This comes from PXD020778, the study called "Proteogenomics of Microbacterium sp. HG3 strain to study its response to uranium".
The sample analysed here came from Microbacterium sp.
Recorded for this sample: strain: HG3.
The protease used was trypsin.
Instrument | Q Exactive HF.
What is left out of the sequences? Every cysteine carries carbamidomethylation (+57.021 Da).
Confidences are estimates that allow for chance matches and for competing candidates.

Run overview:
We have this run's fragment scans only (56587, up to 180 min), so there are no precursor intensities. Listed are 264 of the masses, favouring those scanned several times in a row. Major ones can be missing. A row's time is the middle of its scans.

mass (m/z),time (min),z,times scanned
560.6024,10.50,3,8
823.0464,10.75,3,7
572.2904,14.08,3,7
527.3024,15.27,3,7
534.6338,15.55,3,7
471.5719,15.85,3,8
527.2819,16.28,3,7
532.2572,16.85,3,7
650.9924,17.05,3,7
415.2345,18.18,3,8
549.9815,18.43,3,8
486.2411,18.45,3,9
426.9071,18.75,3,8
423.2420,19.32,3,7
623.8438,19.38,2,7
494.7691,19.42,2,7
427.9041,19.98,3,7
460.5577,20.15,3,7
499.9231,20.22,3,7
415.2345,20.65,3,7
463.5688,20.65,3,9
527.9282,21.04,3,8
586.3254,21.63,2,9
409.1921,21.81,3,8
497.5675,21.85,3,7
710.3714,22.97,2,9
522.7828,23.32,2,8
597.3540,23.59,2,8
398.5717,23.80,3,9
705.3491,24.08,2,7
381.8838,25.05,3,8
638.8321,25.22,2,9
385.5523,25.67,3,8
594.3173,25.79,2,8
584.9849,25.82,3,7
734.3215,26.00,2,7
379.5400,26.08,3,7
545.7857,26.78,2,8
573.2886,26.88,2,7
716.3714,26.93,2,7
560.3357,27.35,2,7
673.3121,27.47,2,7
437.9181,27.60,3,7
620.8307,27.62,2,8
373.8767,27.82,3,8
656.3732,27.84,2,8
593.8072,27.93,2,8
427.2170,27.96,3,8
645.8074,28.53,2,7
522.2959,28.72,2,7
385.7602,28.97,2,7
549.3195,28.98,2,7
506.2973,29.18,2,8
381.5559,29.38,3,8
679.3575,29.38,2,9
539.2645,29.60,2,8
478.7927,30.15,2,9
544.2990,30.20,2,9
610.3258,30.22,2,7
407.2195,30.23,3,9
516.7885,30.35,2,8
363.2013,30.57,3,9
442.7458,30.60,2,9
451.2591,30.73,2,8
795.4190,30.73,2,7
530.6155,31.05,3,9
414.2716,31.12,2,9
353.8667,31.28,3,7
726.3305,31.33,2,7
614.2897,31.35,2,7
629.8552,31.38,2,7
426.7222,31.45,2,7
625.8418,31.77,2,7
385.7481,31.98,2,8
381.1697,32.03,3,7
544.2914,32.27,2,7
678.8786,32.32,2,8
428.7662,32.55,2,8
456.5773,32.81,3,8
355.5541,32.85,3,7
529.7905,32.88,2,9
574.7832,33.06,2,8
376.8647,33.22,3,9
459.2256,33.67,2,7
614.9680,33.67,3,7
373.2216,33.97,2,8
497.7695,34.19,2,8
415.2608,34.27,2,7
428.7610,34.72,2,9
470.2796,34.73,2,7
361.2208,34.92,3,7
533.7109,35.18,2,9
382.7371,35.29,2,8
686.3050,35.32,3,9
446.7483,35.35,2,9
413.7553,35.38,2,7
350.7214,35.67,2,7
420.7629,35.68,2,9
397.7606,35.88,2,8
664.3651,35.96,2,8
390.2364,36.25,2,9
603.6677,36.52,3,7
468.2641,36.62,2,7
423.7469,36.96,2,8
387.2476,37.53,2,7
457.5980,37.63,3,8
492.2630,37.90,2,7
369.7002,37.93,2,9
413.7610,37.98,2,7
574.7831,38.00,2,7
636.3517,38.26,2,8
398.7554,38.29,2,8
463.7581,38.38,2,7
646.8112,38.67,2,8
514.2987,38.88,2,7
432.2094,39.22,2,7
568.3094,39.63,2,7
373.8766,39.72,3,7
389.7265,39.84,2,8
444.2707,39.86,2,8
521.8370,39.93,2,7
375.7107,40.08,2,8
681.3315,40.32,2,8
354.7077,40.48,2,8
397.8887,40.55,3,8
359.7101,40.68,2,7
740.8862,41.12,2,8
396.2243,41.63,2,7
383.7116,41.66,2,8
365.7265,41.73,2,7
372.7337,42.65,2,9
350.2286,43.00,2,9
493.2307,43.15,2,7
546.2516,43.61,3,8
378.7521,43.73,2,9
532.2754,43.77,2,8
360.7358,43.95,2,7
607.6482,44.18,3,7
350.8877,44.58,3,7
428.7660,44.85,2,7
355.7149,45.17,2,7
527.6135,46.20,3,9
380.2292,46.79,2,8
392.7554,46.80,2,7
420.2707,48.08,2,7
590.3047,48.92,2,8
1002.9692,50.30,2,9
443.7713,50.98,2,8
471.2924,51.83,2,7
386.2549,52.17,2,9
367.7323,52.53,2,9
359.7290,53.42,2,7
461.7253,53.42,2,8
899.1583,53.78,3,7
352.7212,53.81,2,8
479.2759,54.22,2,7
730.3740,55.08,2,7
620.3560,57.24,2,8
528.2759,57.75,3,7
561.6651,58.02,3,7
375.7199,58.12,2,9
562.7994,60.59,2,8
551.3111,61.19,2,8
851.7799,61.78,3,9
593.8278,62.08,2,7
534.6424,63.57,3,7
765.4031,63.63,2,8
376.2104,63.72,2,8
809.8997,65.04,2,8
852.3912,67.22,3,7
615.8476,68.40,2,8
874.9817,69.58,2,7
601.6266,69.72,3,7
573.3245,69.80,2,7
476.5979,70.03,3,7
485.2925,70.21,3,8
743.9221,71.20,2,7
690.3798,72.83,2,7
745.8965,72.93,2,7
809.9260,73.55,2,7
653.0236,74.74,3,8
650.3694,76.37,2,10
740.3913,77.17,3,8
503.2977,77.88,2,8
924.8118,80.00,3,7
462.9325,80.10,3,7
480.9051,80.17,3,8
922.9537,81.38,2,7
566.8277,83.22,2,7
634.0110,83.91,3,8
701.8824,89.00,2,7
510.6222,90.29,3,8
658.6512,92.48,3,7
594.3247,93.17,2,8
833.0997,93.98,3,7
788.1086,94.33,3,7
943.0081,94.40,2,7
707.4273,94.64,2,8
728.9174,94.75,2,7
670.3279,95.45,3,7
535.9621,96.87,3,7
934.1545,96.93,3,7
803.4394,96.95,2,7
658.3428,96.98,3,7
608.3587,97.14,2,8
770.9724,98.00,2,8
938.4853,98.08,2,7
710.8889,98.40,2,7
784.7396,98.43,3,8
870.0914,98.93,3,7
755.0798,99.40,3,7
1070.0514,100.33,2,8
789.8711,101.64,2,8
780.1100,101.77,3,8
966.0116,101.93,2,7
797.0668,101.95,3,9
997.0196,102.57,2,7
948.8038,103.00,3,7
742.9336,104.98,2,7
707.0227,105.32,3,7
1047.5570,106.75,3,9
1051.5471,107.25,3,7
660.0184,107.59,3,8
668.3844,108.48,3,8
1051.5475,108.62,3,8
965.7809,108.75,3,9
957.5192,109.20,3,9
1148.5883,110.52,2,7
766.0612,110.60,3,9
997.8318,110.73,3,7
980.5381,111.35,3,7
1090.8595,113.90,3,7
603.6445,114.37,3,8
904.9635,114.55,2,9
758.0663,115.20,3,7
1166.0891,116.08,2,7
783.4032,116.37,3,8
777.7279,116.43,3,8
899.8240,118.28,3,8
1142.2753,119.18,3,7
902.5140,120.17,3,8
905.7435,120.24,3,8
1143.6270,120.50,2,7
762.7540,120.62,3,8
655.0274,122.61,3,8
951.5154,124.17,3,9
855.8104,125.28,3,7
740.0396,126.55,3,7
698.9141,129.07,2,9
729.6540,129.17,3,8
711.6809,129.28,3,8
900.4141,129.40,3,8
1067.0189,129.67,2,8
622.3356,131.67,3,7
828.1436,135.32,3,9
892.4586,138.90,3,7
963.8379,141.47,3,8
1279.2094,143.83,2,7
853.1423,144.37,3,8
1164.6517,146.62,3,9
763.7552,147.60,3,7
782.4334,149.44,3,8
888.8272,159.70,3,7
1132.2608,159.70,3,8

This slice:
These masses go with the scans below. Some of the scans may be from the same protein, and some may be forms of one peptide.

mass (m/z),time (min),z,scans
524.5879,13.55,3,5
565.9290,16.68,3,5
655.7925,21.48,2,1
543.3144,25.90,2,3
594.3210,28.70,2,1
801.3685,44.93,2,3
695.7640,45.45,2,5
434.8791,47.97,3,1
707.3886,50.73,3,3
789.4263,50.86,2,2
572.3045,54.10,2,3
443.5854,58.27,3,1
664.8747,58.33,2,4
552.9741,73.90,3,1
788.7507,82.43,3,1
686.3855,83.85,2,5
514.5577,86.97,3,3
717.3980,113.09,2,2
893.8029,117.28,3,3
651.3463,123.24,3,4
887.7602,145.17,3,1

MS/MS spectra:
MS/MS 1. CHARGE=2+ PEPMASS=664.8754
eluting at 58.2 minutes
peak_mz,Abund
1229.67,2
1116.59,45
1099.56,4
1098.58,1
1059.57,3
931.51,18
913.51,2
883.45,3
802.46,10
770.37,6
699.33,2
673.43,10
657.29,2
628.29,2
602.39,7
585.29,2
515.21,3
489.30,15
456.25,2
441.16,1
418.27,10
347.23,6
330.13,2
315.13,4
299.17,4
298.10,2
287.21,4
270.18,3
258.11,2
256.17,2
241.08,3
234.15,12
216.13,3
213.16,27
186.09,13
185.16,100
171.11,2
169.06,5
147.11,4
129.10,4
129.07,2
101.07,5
Marked peaks: 147.11 [y1 +K], 234.15 [y2 +S], 347.23 [y3 +L], 418.27 [y4 +A], 489.30 [y5 +A], 602.39 [y6 +I], 673.43 [y7 +A], 802.46 [y8 +E], 931.51 [y9 +E], 1059.57 [y10 +Q], 1116.59 [y11 +G], 1229.67 [y12 +I], 213.16 [b2 +VI], 270.18 [b3 +G], 129.10 [y1-H2O], 216.13 [y2-H2O], 1098.58 [y11-H2O], 1099.56 [y11-NH3], 185.16 [a2], 171.11 [internal IG], 186.09 [internal GQ], 256.17 [internal AIA], 258.11 [internal QE], 299.17 [internal IGQ], 315.13 [internal GQE], 330.13 [internal EEA], 101.07 [imm Q]
Interpretation: VIGQEEAIAALSK, probability 99%
Protein: ATP-dependent Clp protease ATP-binding subunit (PWF71_14845, A0AAJ5VA97, Microbacterium maritypicum)

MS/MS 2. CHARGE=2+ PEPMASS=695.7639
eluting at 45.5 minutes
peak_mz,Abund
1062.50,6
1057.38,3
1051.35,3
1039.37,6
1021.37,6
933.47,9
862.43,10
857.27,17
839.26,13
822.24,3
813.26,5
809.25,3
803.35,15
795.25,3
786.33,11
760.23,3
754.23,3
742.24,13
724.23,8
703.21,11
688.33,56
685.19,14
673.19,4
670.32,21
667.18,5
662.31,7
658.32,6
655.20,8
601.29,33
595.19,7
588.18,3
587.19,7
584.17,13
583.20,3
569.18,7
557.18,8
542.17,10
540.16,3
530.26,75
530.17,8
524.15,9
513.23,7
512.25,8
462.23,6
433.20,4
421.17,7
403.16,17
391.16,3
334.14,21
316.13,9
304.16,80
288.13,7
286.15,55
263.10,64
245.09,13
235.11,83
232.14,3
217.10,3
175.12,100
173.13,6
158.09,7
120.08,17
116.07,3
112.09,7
Marked peaks: none
Interpretation: no peptide assigned

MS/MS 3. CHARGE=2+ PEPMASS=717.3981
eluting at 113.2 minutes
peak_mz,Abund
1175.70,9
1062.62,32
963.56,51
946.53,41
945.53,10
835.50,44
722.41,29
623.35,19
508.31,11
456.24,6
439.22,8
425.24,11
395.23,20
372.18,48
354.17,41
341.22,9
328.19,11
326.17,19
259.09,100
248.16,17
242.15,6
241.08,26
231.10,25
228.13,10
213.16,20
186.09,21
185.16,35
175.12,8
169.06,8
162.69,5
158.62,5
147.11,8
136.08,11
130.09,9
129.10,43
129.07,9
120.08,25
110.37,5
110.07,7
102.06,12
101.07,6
Marked peaks: 147.11 [y1 +K], 248.16 [y2 +T], 395.23 [y3 +F], 508.31 [y4 +L], 623.35 [y5 +D], 722.41 [y6 +V], 835.50 [y7 +I], 963.56 [y8 +Q], 1062.62 [y9 +V], 1175.70 [y10 +L], 259.09 [b2 +EE], 372.18 [b3 +L], 129.10 [y1-H2O], 130.09 [y1-NH3], 946.53 [y8-NH3], 241.08 [b2-H2O], 354.17 [b3-H2O], 102.06 [a1], 231.10 [a2], 185.16 [internal LV-CO], 213.16 [internal LV], 228.13 [internal VQ], 242.15 [internal QI], 328.19 [internal IVD], 341.22 [internal LVQ], 456.24 [internal QIVD], 101.07 [imm Q], 120.08 [imm F]
Interpretation: EELVQIVDLFTK, probability 99%
Protein: ATP-dependent Clp protease ATP-binding subunit (PWF71_14845, A0AAJ5VA97, Microbacterium maritypicum)

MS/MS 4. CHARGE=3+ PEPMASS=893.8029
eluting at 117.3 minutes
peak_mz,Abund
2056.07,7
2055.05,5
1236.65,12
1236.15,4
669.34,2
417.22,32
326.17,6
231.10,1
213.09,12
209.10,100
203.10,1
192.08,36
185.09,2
Marked peaks: 417.22 [y4], 1236.15 [y22^2], 209.10 [b2 +AH], 1236.65 [b11], 185.09 [internal PD-CO], 213.09 [internal PD], 326.17 [internal PDI]
Interpretation: AHPDIFNSLLQILEEGRLTDGQGR, probability 60%; something else, probability 40%
Protein: ATP-dependent Clp protease ATP-binding subunit (PWF71_14845, A0AAJ5VA97, Microbacterium maritypicum), if the peptide is right

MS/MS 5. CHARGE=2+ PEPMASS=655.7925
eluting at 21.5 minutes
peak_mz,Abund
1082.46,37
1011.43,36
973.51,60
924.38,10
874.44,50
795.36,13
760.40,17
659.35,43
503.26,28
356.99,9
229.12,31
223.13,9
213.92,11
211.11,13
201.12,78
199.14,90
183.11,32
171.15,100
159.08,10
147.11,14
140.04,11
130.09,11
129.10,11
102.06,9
Marked peaks: 147.11 [y1 +K], 795.36 [y6], 924.38 [y7 +E], 1011.43 [y8 +S], 1082.46 [y9 +A], 229.12 [b2 +EV], 129.10 [y1-H2O], 130.09 [y1-NH3], 211.11 [b2-H2O], 102.06 [a1], 201.12 [a2]
Interpretation: EVASEEQDFEK, probability 99%
Protein: ATP-dependent Clp protease ATP-binding subunit (PWF71_14845, A0AAJ5VA97, Microbacterium maritypicum)

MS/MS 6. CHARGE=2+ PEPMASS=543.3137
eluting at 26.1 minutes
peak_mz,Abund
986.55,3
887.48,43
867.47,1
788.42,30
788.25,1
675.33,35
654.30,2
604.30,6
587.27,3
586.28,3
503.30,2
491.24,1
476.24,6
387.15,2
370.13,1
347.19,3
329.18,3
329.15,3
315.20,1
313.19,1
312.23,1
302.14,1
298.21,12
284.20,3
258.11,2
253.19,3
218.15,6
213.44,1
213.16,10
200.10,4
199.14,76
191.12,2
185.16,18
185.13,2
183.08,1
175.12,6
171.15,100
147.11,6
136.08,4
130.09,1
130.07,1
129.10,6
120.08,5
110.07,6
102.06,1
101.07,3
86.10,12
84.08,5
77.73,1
Marked peaks: 147.11 [y1 +K], 218.15 [y2 +A], 347.19 [y3 +E], 476.24 [y4 +E], 604.30 [y5 +Q], 675.33 [y6 +A], 788.42 [y7 +L], 887.48 [y8 +V], 986.55 [y9 +V], 199.14 [b2 +VV], 298.21 [b3 +V], 129.10 [y1-H2O], 130.09 [y1-NH3], 329.18 [y3-H2O], 586.28 [y5-H2O], 587.27 [y5-NH3], 171.15 [a2], 185.13 [internal LA], 185.16 [internal VL-CO], 200.10 [internal AQ], 213.16 [internal VL], 258.11 [internal QE], 284.20 [internal VLA], 312.23 [internal VVL], 313.19 [internal LAQ], 329.15 [internal AQE], 387.15 [internal QEE], 84.08 [imm K-NH3], 86.10 [imm L/I], 101.07 [imm Q], 102.06 [imm E]
Interpretation: VVVLAQEEAK, probability 99%
Protein: ATP-dependent Clp protease ATP-binding subunit (PWF71_14845, A0AAJ5VA97, Microbacterium maritypicum)

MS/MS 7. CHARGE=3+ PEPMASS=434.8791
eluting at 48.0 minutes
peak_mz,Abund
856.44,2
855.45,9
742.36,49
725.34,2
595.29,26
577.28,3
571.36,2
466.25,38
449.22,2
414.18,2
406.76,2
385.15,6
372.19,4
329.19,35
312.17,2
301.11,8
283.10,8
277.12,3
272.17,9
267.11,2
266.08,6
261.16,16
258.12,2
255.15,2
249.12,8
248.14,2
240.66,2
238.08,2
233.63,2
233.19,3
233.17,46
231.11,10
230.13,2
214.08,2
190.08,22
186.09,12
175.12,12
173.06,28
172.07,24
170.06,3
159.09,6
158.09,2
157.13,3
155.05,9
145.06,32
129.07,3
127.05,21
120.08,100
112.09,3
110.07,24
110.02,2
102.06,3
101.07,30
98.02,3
Marked peaks: 175.12 [y1 +R], 272.17 [y2 +P], 329.19 [y3 +G], 466.25 [y4 +H], 233.63 [y4^2], 595.29 [y5 +E], 742.36 [y6 +F], 855.45 [y7 +L], 173.06 [b2 +DG], 301.11 [b3 +Q], 158.09 [y1-NH3], 255.15 [y2-NH3], 312.17 [y3-NH3], 449.22 [y4-NH3], 577.28 [y5-H2O], 725.34 [y6-NH3], 155.05 [b2-H2O], 283.10 [b3-H2O], 145.06 [a2], 186.09 [internal GQ], 233.17 [internal FL-CO], 249.12 [internal FE-CO], 261.16 [internal FL], 267.11 [internal EH], 277.12 [internal FE], 414.18 [internal FEH], 101.07 [imm Q], 102.06 [imm E], 110.07 [imm H], 112.09 [imm R-NH3], 120.08 [imm F]
Interpretation: DGQFLFEHGPR, probability 99%
Protein: ATP-dependent Clp protease ATP-binding subunit (PWF71_14845, A0AAJ5VA97, Microbacterium maritypicum)

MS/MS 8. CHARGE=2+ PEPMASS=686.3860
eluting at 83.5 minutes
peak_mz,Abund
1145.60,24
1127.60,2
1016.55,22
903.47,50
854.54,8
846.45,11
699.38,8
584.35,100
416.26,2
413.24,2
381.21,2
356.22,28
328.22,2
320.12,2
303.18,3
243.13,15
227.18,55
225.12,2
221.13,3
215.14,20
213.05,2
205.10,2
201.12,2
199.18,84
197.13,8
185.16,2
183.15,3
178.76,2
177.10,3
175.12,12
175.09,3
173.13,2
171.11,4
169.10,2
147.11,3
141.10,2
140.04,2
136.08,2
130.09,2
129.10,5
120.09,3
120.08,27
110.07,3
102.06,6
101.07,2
Marked peaks: 175.12 [y1 +R], 303.18 [y3 +GA], 416.26 [y4 +L], 584.35 [y6 +PA], 699.38 [y7 +D], 846.45 [y8 +F], 903.47 [y9 +G], 1016.55 [y10 +I], 1145.60 [y11 +E], 227.18 [b2 +LI], 356.22 [b3 +E], 199.18 [a2], 328.22 [a3], 141.10 [internal PA-CO], 169.10 [internal PA], 171.11 [internal IG], 177.10 [internal GF-CO], 205.10 [internal GF], 215.14 [internal IE-CO], 225.12 [internal IE-H2O], 243.13 [internal IE], 320.12 [internal GFD], 413.24 [internal IEIG], 102.06 [imm E], 120.08 [imm F]
Interpretation: LIEIGFDPALGAR, probability 99%
Protein: ATP-dependent Clp protease ATP-binding subunit (PWF71_14845, A0AAJ5VA97, Microbacterium maritypicum)

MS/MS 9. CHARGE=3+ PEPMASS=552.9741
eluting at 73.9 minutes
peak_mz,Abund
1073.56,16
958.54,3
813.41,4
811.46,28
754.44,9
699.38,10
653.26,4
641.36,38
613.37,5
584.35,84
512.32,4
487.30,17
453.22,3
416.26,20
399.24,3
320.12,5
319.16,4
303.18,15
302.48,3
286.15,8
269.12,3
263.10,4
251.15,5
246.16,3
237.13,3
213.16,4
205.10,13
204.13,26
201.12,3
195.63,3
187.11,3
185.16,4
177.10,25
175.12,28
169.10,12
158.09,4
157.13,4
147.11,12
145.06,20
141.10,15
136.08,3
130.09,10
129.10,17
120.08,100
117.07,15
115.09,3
Against scan 8, this peptide measures about 285.14 Da heavier. Recurring here: that scan's y1, y3, y4, y6 and y7. Moved by the same mass: that scan's b2 to 512.32 (b4 here), b3 to 641.36 (b5 here).
Marked peaks: 175.12 [y1 +R], 246.16 [y2 +A], 303.18 [y3 +G], 416.26 [y4 +L], 487.30 [y5 +A], 584.35 [y6 +P], 699.38 [y7 +D], 286.15 [b2 +ER], 399.24 [b3 +L], 512.32 [b4 +I], 641.36 [b5 +E], 754.44 [b6 +I], 811.46 [b7 +G], 958.54 [b8 +F], 1073.56 [b9 +D], 158.09 [y1-NH3], 269.12 [b2-NH3], 613.37 [a5], 141.10 [internal PA-CO], 169.10 [internal PA], 177.10 [internal GF-CO], 205.10 [internal GF], 263.10 [internal FD], 320.12 [internal GFD], 120.08 [imm F]
Interpretation: ERLIEIGFDPALGAR, probability 99%
Protein: ATP-dependent Clp protease ATP-binding subunit (PWF71_14845, A0AAJ5VA97, Microbacterium maritypicum)

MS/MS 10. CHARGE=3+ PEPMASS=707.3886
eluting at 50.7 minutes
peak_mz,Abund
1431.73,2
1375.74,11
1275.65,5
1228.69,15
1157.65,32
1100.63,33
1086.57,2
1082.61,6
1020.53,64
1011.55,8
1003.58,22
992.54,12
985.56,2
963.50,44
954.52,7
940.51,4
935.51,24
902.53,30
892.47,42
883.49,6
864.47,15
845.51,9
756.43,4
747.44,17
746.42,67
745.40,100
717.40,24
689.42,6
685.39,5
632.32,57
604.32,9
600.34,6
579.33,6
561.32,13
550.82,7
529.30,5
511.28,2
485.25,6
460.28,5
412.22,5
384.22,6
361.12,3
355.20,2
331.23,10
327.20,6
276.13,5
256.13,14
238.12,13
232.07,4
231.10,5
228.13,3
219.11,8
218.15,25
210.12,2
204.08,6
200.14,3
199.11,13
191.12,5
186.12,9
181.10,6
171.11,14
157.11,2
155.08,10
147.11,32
Marked peaks: 147.11 [y1 +K], 218.15 [y2 +A], 331.23 [y3 +L], 460.28 [y4 +E], 561.32 [y5 +T], 689.42 [y6 +K], 845.51 [y8 +VG], 902.53 [y9 +G], 1003.58 [y10 +T], 1100.63 [y11 +P], 550.82 [y11^2], 1157.65 [y12 +G], 579.33 [y12^2], 1228.69 [y13 +A], 485.25 [b5], 632.32 [b6 +F], 745.40 [b7 +I], 892.47 [b8 +F], 963.50 [b9 +A], 1020.53 [b10 +G], 1275.65 [b13 +PTG], 1431.73 [b15 +VG], 200.14 [y2-H2O], 985.56 [y10-H2O], 1082.61 [y11-H2O], 604.32 [a6], 717.40 [a7], 864.47 [a8], 935.51 [a9], 992.54 [a10], 155.08 [internal GP], 171.11 [internal PT-CO], 181.10 [internal PT-H2O], 186.12 [internal GK], 191.12 [internal FA-CO], 199.11 [internal PT], 219.11 [internal FA], 231.10 [internal TE], 238.12 [internal GPT-H2O], 256.13 [internal GPT], 276.13 [internal FAG], 355.20 [internal PTGV], 412.22 [internal PTGVG]
Interpretation: RPSGSFIFAGPTGVGKTELAK, probability 99%
Protein: ATP-dependent Clp protease ATP-binding subunit (PWF71_14845, A0AAJ5VA97, Microbacterium maritypicum)

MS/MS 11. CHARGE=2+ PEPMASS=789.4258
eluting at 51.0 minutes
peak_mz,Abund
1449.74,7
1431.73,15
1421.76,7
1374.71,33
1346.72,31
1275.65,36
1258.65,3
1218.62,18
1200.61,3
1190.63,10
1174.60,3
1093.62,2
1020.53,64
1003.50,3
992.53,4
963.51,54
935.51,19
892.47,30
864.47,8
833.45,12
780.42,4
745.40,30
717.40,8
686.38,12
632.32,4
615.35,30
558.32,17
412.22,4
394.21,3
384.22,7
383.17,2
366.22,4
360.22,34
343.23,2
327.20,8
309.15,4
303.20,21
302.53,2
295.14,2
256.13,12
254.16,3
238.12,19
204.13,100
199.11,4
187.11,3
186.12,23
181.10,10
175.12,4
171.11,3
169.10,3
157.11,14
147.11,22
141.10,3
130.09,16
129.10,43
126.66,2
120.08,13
Relative to scan 10, the neutral mass is about 542.31 Da lighter. Recurring here: that scan's b6, b7, b8, b9, b10, b13, b15 and y1. Shifted by that mass: that scan's y8 to 303.20 (y3 here), y9 to 360.22 (y4 here), y11 to 558.32 (y6 here), y12 to 615.35 (y7 here), y13 to 686.38 (y8 here).
Marked peaks: 147.11 [y1 +K], 204.13 [y2 +G], 303.20 [y3 +V], 360.22 [y4 +G], 558.32 [y6 +PT], 615.35 [y7 +G], 686.38 [y8 +A], 833.45 [y9 +F], 254.16 [b2 +RP], 632.32 [b6], 745.40 [b7 +I], 892.47 [b8 +F], 963.51 [b9 +A], 1020.53 [b10 +G], 1218.62 [b12 +PT], 1275.65 [b13 +G], 1374.71 [b14 +V], 1431.73 [b15 +G], 129.10 [y1-H2O], 130.09 [y1-NH3], 186.12 [y2-H2O], 187.11 [y2-NH3], 1003.50 [b10-NH3], 1200.61 [b12-H2O], 717.40 [a7], 864.47 [a8], 935.51 [a9], 992.53 [a10], 1190.63 [a12], 1346.72 [a14], 780.42 [precursor-H2O^2], 171.11 [internal PT-CO], 181.10 [internal PT-H2O], 199.11 [internal PT], 238.12 [internal GPT-H2O], 256.13 [internal GPT], 412.22 [internal PTGVG], 120.08 [imm F]
Interpretation: RPSGSFIFAGPTGVGK, probability 99%
Protein: ATP-dependent Clp protease ATP-binding subunit (PWF71_14845, A0AAJ5VA97, Microbacterium maritypicum)

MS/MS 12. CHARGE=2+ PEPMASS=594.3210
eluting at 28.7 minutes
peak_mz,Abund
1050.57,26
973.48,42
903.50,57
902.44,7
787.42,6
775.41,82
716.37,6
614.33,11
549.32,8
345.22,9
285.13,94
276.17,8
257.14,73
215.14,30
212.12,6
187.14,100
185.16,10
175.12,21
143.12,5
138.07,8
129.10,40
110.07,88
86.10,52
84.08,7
Marked peaks: 175.12 [y1 +R], 775.41 [y6], 903.50 [y7 +K], 1050.57 [y8 +F], 285.13 [b2 +HF], 257.14 [a2], 276.17 [internal FK], 84.08 [imm K-NH3], 86.10 [imm L/I], 110.07 [imm H]
Interpretation: HFKPEFLNR, probability 99%
Protein: ATP-dependent Clp protease ATP-binding subunit (PWF71_14845, A0AAJ5VA97, Microbacterium maritypicum)

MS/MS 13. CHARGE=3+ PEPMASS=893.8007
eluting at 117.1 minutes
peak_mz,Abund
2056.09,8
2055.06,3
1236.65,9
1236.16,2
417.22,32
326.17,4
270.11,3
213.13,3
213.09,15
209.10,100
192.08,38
Marked peaks: 417.22 [y4], 1236.16 [y22^2], 209.10 [b2 +AH], 1236.65 [b11], 213.09 [internal PD], 326.17 [internal PDI]
Interpretation: AHPDIFNSLLQILEEGRLTDGQGR, probability 60%; something else, probability 40%
Protein: ATP-dependent Clp protease ATP-binding subunit (PWF71_14845, A0AAJ5VA97, Microbacterium maritypicum), if the peptide is right

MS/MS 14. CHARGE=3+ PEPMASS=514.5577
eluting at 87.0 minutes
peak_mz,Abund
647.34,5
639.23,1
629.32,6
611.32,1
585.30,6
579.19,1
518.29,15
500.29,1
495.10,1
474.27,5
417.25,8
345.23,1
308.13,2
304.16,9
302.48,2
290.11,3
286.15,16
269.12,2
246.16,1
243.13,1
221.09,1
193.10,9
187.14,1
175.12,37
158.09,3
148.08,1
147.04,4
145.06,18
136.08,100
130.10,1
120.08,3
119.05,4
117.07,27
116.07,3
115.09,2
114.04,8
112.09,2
Marked peaks: none
Interpretation: unknown

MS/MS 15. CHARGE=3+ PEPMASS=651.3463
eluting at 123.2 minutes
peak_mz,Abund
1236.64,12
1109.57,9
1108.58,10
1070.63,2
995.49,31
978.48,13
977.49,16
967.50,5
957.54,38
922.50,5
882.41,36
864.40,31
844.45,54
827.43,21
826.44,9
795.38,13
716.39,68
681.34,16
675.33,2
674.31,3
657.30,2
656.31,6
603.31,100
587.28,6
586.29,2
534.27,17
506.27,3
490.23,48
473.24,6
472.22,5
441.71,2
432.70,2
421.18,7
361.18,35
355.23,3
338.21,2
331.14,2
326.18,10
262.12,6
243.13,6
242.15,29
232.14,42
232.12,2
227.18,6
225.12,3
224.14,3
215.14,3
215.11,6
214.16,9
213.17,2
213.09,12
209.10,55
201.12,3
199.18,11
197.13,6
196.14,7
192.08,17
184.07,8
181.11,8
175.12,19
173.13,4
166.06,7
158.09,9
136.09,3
Marked peaks: 175.12 [y1 +R], 232.14 [y2 +G], 361.18 [y3 +E], 490.23 [y4 +E], 603.31 [y5 +L], 716.39 [y6 +I], 844.45 [y7 +Q], 957.54 [y8 +L], 1070.63 [y9 +L], 209.10 [b2 +AH], 421.18 [b4 +PD], 534.27 [b5 +I], 681.34 [b6 +F], 795.38 [b7 +N], 882.41 [b8 +S], 441.71 [b8^2], 995.49 [b9 +L], 1108.58 [b10 +L], 1236.64 [b11 +Q], 158.09 [y1-NH3], 215.11 [y2-NH3], 472.22 [y4-H2O], 586.29 [y5-NH3], 826.44 [y7-H2O], 827.43 [y7-NH3], 864.40 [b8-H2O], 432.70 [b8-H2O^2], 977.49 [b9-H2O], 978.48 [b9-NH3], 181.11 [a2], 506.27 [a5], 967.50 [a9], 173.13 [internal SL-CO], 199.18 [internal LL-CO], 201.12 [internal SL], 213.09 [internal PD], 214.16 [internal LQ-CO], 215.14 [internal LE-CO], 225.12 [internal LE-H2O], 227.18 [internal LL], 242.15 [internal LQ], 243.13 [internal LE], 262.12 [internal FN], 355.23 [internal LLQ], 587.28 [internal PDIFN], 674.31 [internal PDIFNS]
Interpretation: AHPDIFNSLLQILEEGR, probability 99%
Protein: ATP-dependent Clp protease ATP-binding subunit (PWF71_14845, A0AAJ5VA97, Microbacterium maritypicum)

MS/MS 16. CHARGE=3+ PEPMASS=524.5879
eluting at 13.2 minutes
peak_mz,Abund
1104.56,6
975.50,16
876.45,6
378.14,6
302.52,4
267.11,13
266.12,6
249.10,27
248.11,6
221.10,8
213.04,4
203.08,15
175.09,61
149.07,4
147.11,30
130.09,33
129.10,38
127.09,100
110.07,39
Marked peaks: 147.11 [y1 +K], 876.45 [y7], 975.50 [y8 +V], 1104.56 [y9 +E], 203.08 [b2 +AM], 129.10 [y1-H2O], 130.09 [y1-NH3], 175.09 [a2], 249.10 [internal HE-H2O], 266.12 [internal QH], 267.11 [internal HE], 110.07 [imm H]
Interpretation: AMQHEVEDRLSEK, probability 90%
Protein: ATP-dependent Clp protease ATP-binding subunit (PWF71_14845, A0AAJ5VA97, Microbacterium maritypicum)

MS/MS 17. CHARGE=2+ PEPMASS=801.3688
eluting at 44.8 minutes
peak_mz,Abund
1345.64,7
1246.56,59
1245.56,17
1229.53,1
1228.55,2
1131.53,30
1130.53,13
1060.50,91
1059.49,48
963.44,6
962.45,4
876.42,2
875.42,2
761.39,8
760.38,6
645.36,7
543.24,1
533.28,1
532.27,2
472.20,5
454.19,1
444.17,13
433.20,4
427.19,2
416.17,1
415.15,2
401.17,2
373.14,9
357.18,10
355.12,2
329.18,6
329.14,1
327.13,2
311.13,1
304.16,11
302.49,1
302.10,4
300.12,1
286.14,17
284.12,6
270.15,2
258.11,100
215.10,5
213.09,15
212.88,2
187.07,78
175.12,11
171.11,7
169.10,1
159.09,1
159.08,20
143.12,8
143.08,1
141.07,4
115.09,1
Marked peaks: 175.12 [y1 +R], 304.16 [y2 +E], 433.20 [y3 +E], 532.27 [y4 +V], 645.36 [y5 +I], 760.38 [y6 +D], 962.45 [y8 +SD], 1059.49 [y9 +P], 1130.53 [y10 +A], 1245.56 [y11 +D], 187.07 [b2 +DA], 258.11 [b3 +A], 357.18 [b4 +V], 472.20 [b5 +D], 543.24 [b6 +A], 416.17 [y3-NH3], 454.19 [b5-H2O], 159.08 [a2], 329.18 [a4], 115.09 [internal AA-CO], 143.08 [internal AA], 143.12 [internal AV-CO], 169.10 [internal AP], 171.11 [internal AV], 215.10 [internal VD], 284.12 [internal DAP], 286.14 [internal AVD], 300.12 [internal PSD], 415.15 [internal PSDD]
Interpretation: DAAVDAPSDDIVEER, probability 99%

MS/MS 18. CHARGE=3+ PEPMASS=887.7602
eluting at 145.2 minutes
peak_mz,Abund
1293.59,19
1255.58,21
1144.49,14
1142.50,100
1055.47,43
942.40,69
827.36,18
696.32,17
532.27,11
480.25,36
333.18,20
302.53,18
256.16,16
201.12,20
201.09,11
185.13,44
Marked peaks: 333.18 [y3 +GEK], 480.25 [y4 +F], 696.32 [y6 +SE], 827.36 [y7 +M], 942.40 [y8 +D], 1055.47 [y9 +L], 1142.50 [y10 +S], 1255.58 [y11 +I], 185.13 [b2 +AL], 256.16 [b3 +A], 532.27 [b5 +EF], 1293.59 [b12], 201.09 [internal AE], 201.12 [internal IS]
Interpretation: ALAEFLFDDEAALISLDMSEFGEK, probability 99%
Protein: ATP-dependent Clp protease ATP-binding subunit (PWF71_14845, A0AAJ5VA97, Microbacterium maritypicum)

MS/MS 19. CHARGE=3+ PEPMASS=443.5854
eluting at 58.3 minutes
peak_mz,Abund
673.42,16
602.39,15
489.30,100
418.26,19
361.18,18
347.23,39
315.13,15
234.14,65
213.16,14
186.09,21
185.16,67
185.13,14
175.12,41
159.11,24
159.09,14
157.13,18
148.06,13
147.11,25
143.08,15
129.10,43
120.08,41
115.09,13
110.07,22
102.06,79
The same neutral mass as scan 1, in a different charge state and at about the same time. Recurring here: that scan's b2, y1, y2, y3, y4, y5, y6 and y7.
Marked peaks: 147.11 [y1 +K], 234.14 [y2 +S], 347.23 [y3 +L], 418.26 [y4 +A], 489.30 [y5 +A], 602.39 [y6 +I], 673.42 [y7 +A], 213.16 [b2 +VI], 129.10 [y1-H2O], 185.16 [a2], 115.09 [internal AA-CO], 143.08 [internal AA], 157.13 [internal AI-CO], 185.13 [internal AI], 186.09 [internal GQ], 315.13 [internal GQE], 102.06 [imm E]
Interpretation: VIGQEEAIAALSK, probability 99%
Protein: ATP-dependent Clp protease ATP-binding subunit (PWF71_14845, A0AAJ5VA97, Microbacterium maritypicum)

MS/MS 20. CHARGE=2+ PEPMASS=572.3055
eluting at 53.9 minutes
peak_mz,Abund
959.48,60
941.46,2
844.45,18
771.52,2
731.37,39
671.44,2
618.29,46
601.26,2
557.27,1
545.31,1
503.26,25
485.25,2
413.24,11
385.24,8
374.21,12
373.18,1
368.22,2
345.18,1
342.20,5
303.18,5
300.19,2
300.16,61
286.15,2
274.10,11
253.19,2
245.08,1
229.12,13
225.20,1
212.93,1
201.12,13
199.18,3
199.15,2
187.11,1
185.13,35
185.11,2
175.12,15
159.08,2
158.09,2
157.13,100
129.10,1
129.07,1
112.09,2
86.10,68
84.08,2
Marked peaks: 175.12 [y1 +R], 303.18 [y3 +GA], 374.21 [y4 +A], 503.26 [y5 +E], 618.29 [y6 +D], 731.37 [y7 +I], 844.45 [y8 +L], 959.48 [y9 +D], 185.13 [b2 +AI], 300.16 [b3 +D], 413.24 [b4 +L], 158.09 [y1-NH3], 286.15 [y3-NH3], 485.25 [y5-H2O], 601.26 [y6-NH3], 941.46 [y9-H2O], 157.13 [a2], 385.24 [a4], 129.07 [internal AG], 201.12 [internal ID-CO], 229.12 [internal ID], 245.08 [internal DE], 342.20 [internal IDL], 86.10 [imm L/I], 112.09 [imm R-NH3]
Interpretation: AIDLIDEAGAR, probability 99%
Protein: ATP-dependent Clp protease ATP-binding subunit (PWF71_14845, A0AAJ5VA97, Microbacterium maritypicum)

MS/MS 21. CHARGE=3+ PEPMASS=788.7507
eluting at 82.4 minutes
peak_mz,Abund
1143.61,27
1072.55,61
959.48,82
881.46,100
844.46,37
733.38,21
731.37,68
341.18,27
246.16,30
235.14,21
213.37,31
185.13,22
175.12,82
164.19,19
Relative to scan 20, this peptide measures about 1220.63 Da heavier. Shared peaks include that scan's y1, y7, y8 and y9.
Marked peaks: 175.12 [y1 +R], 246.16 [y2 +A], 731.37 [y7], 844.46 [y8 +L], 959.48 [y9 +D], 1072.55 [y10 +I], 1143.61 [y11 +A], 881.46 [b7], 733.38 [y14-H2O^2], 235.14 [a2], 185.13 [internal AI], 341.18 [internal PDK]
Interpretation: YVSDRFLPDKAIDLIDEAGAR, probability 90%
Protein: ATP-dependent Clp protease ATP-binding subunit (PWF71_14845, A0AAJ5VA97, Microbacterium maritypicum)

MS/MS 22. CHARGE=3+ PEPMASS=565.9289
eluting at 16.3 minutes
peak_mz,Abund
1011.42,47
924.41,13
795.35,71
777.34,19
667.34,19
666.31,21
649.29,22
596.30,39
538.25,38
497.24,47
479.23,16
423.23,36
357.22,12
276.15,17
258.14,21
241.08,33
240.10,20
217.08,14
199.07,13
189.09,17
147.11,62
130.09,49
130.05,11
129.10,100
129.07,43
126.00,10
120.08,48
Compared with scan 5, this peptide measures about 385.19 Da heavier. The peaks in common include scan 5's y1, y6 and y8.
Marked peaks: 147.11 [y1 +K], 276.15 [y2 +E], 423.23 [y3 +F], 538.25 [y4 +D], 666.31 [y5 +Q], 795.35 [y6 +E], 924.41 [y7 +E], 1011.42 [y8 +S], 129.10 [y1-H2O], 130.09 [y1-NH3], 258.14 [y2-H2O], 649.29 [y5-NH3], 777.34 [y6-H2O], 240.10 [b2-H2O], 241.08 [b2-NH3], 497.24 [b4-H2O], 596.30 [b5-H2O], 667.34 [b6-H2O], 189.09 [internal SE-CO], 199.07 [internal SE-H2O], 217.08 [internal SE], 357.22 [internal KEV], 120.08 [imm F]
Interpretation: EQKEVASEEQDFEK, probability 99%
Protein: ATP-dependent Clp protease ATP-binding subunit (PWF71_14845, A0AAJ5VA97, Microbacterium maritypicum)

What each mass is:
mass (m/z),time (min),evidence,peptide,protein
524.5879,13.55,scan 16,AMQHEVEDRLSEK,ATP-dependent Clp protease ATP-binding subunit (A0AAJ5VA97)
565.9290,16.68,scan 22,EQKEVASEEQDFEK,ATP-dependent Clp protease ATP-binding subunit (A0AAJ5VA97)
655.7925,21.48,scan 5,EVASEEQDFEK,ATP-dependent Clp protease ATP-binding subunit (A0AAJ5VA97)
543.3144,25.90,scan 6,VVVLAQEEAK,ATP-dependent Clp protease ATP-binding subunit (A0AAJ5VA97)
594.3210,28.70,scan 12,HFKPEFLNR,ATP-dependent Clp protease ATP-binding subunit (A0AAJ5VA97)
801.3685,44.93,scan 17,DAAVDAPSDDIVEER,-
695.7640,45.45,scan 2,unassigned,-
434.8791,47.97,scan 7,DGQFLFEHGPR,ATP-dependent Clp protease ATP-binding subunit (A0AAJ5VA97)
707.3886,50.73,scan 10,RPSGSFIFAGPTGVGKTELAK,ATP-dependent Clp protease ATP-binding subunit (A0AAJ5VA97)
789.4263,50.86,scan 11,RPSGSFIFAGPTGVGK,ATP-dependent Clp protease ATP-binding subunit (A0AAJ5VA97)
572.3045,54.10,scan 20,AIDLIDEAGAR,ATP-dependent Clp protease ATP-binding subunit (A0AAJ5VA97)
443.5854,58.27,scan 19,VIGQEEAIAALSK,ATP-dependent Clp protease ATP-binding subunit (A0AAJ5VA97)
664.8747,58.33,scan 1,VIGQEEAIAALSK,ATP-dependent Clp protease ATP-binding subunit (A0AAJ5VA97)
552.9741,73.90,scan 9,ERLIEIGFDPALGAR,ATP-dependent Clp protease ATP-binding subunit (A0AAJ5VA97)
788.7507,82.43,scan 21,YVSDRFLPDKAIDLIDEAGAR,ATP-dependent Clp protease ATP-binding subunit (A0AAJ5VA97)
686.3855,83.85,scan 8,LIEIGFDPALGAR,ATP-dependent Clp protease ATP-binding subunit (A0AAJ5VA97)
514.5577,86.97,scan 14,unassigned,-
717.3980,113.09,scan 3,EELVQIVDLFTK,ATP-dependent Clp protease ATP-binding subunit (A0AAJ5VA97)
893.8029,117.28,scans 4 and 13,AHPDIFNSLLQILEEGRLTDGQGR (uncertain),"ATP-dependent Clp protease ATP-binding subunit (A0AAJ5VA97), if the peptide is right"
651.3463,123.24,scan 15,AHPDIFNSLLQILEEGR,ATP-dependent Clp protease ATP-binding subunit (A0AAJ5VA97)
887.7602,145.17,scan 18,ALAEFLFDDEAALISLDMSEFGEK,ATP-dependent Clp protease ATP-binding subunit (A0AAJ5VA97)

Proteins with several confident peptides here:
- Scans 1, 3, 5, 6, 7, 8, 9, 10, 11, 12, 15, 16, 18, 19, 20, 21 and 22: 16 peptides of ATP-dependent Clp protease ATP-binding subunit (PWF71_14845, A0AAJ5VA97, Microbacterium maritypicum). These scans cover residues 12-21, 389-409, 433-446, 518-530, 544-588, 630-646, 704-712, 725-736, 757-771, 776-788 and 806-816 of its 844 residues. Scans 4 and 13 may belong here too.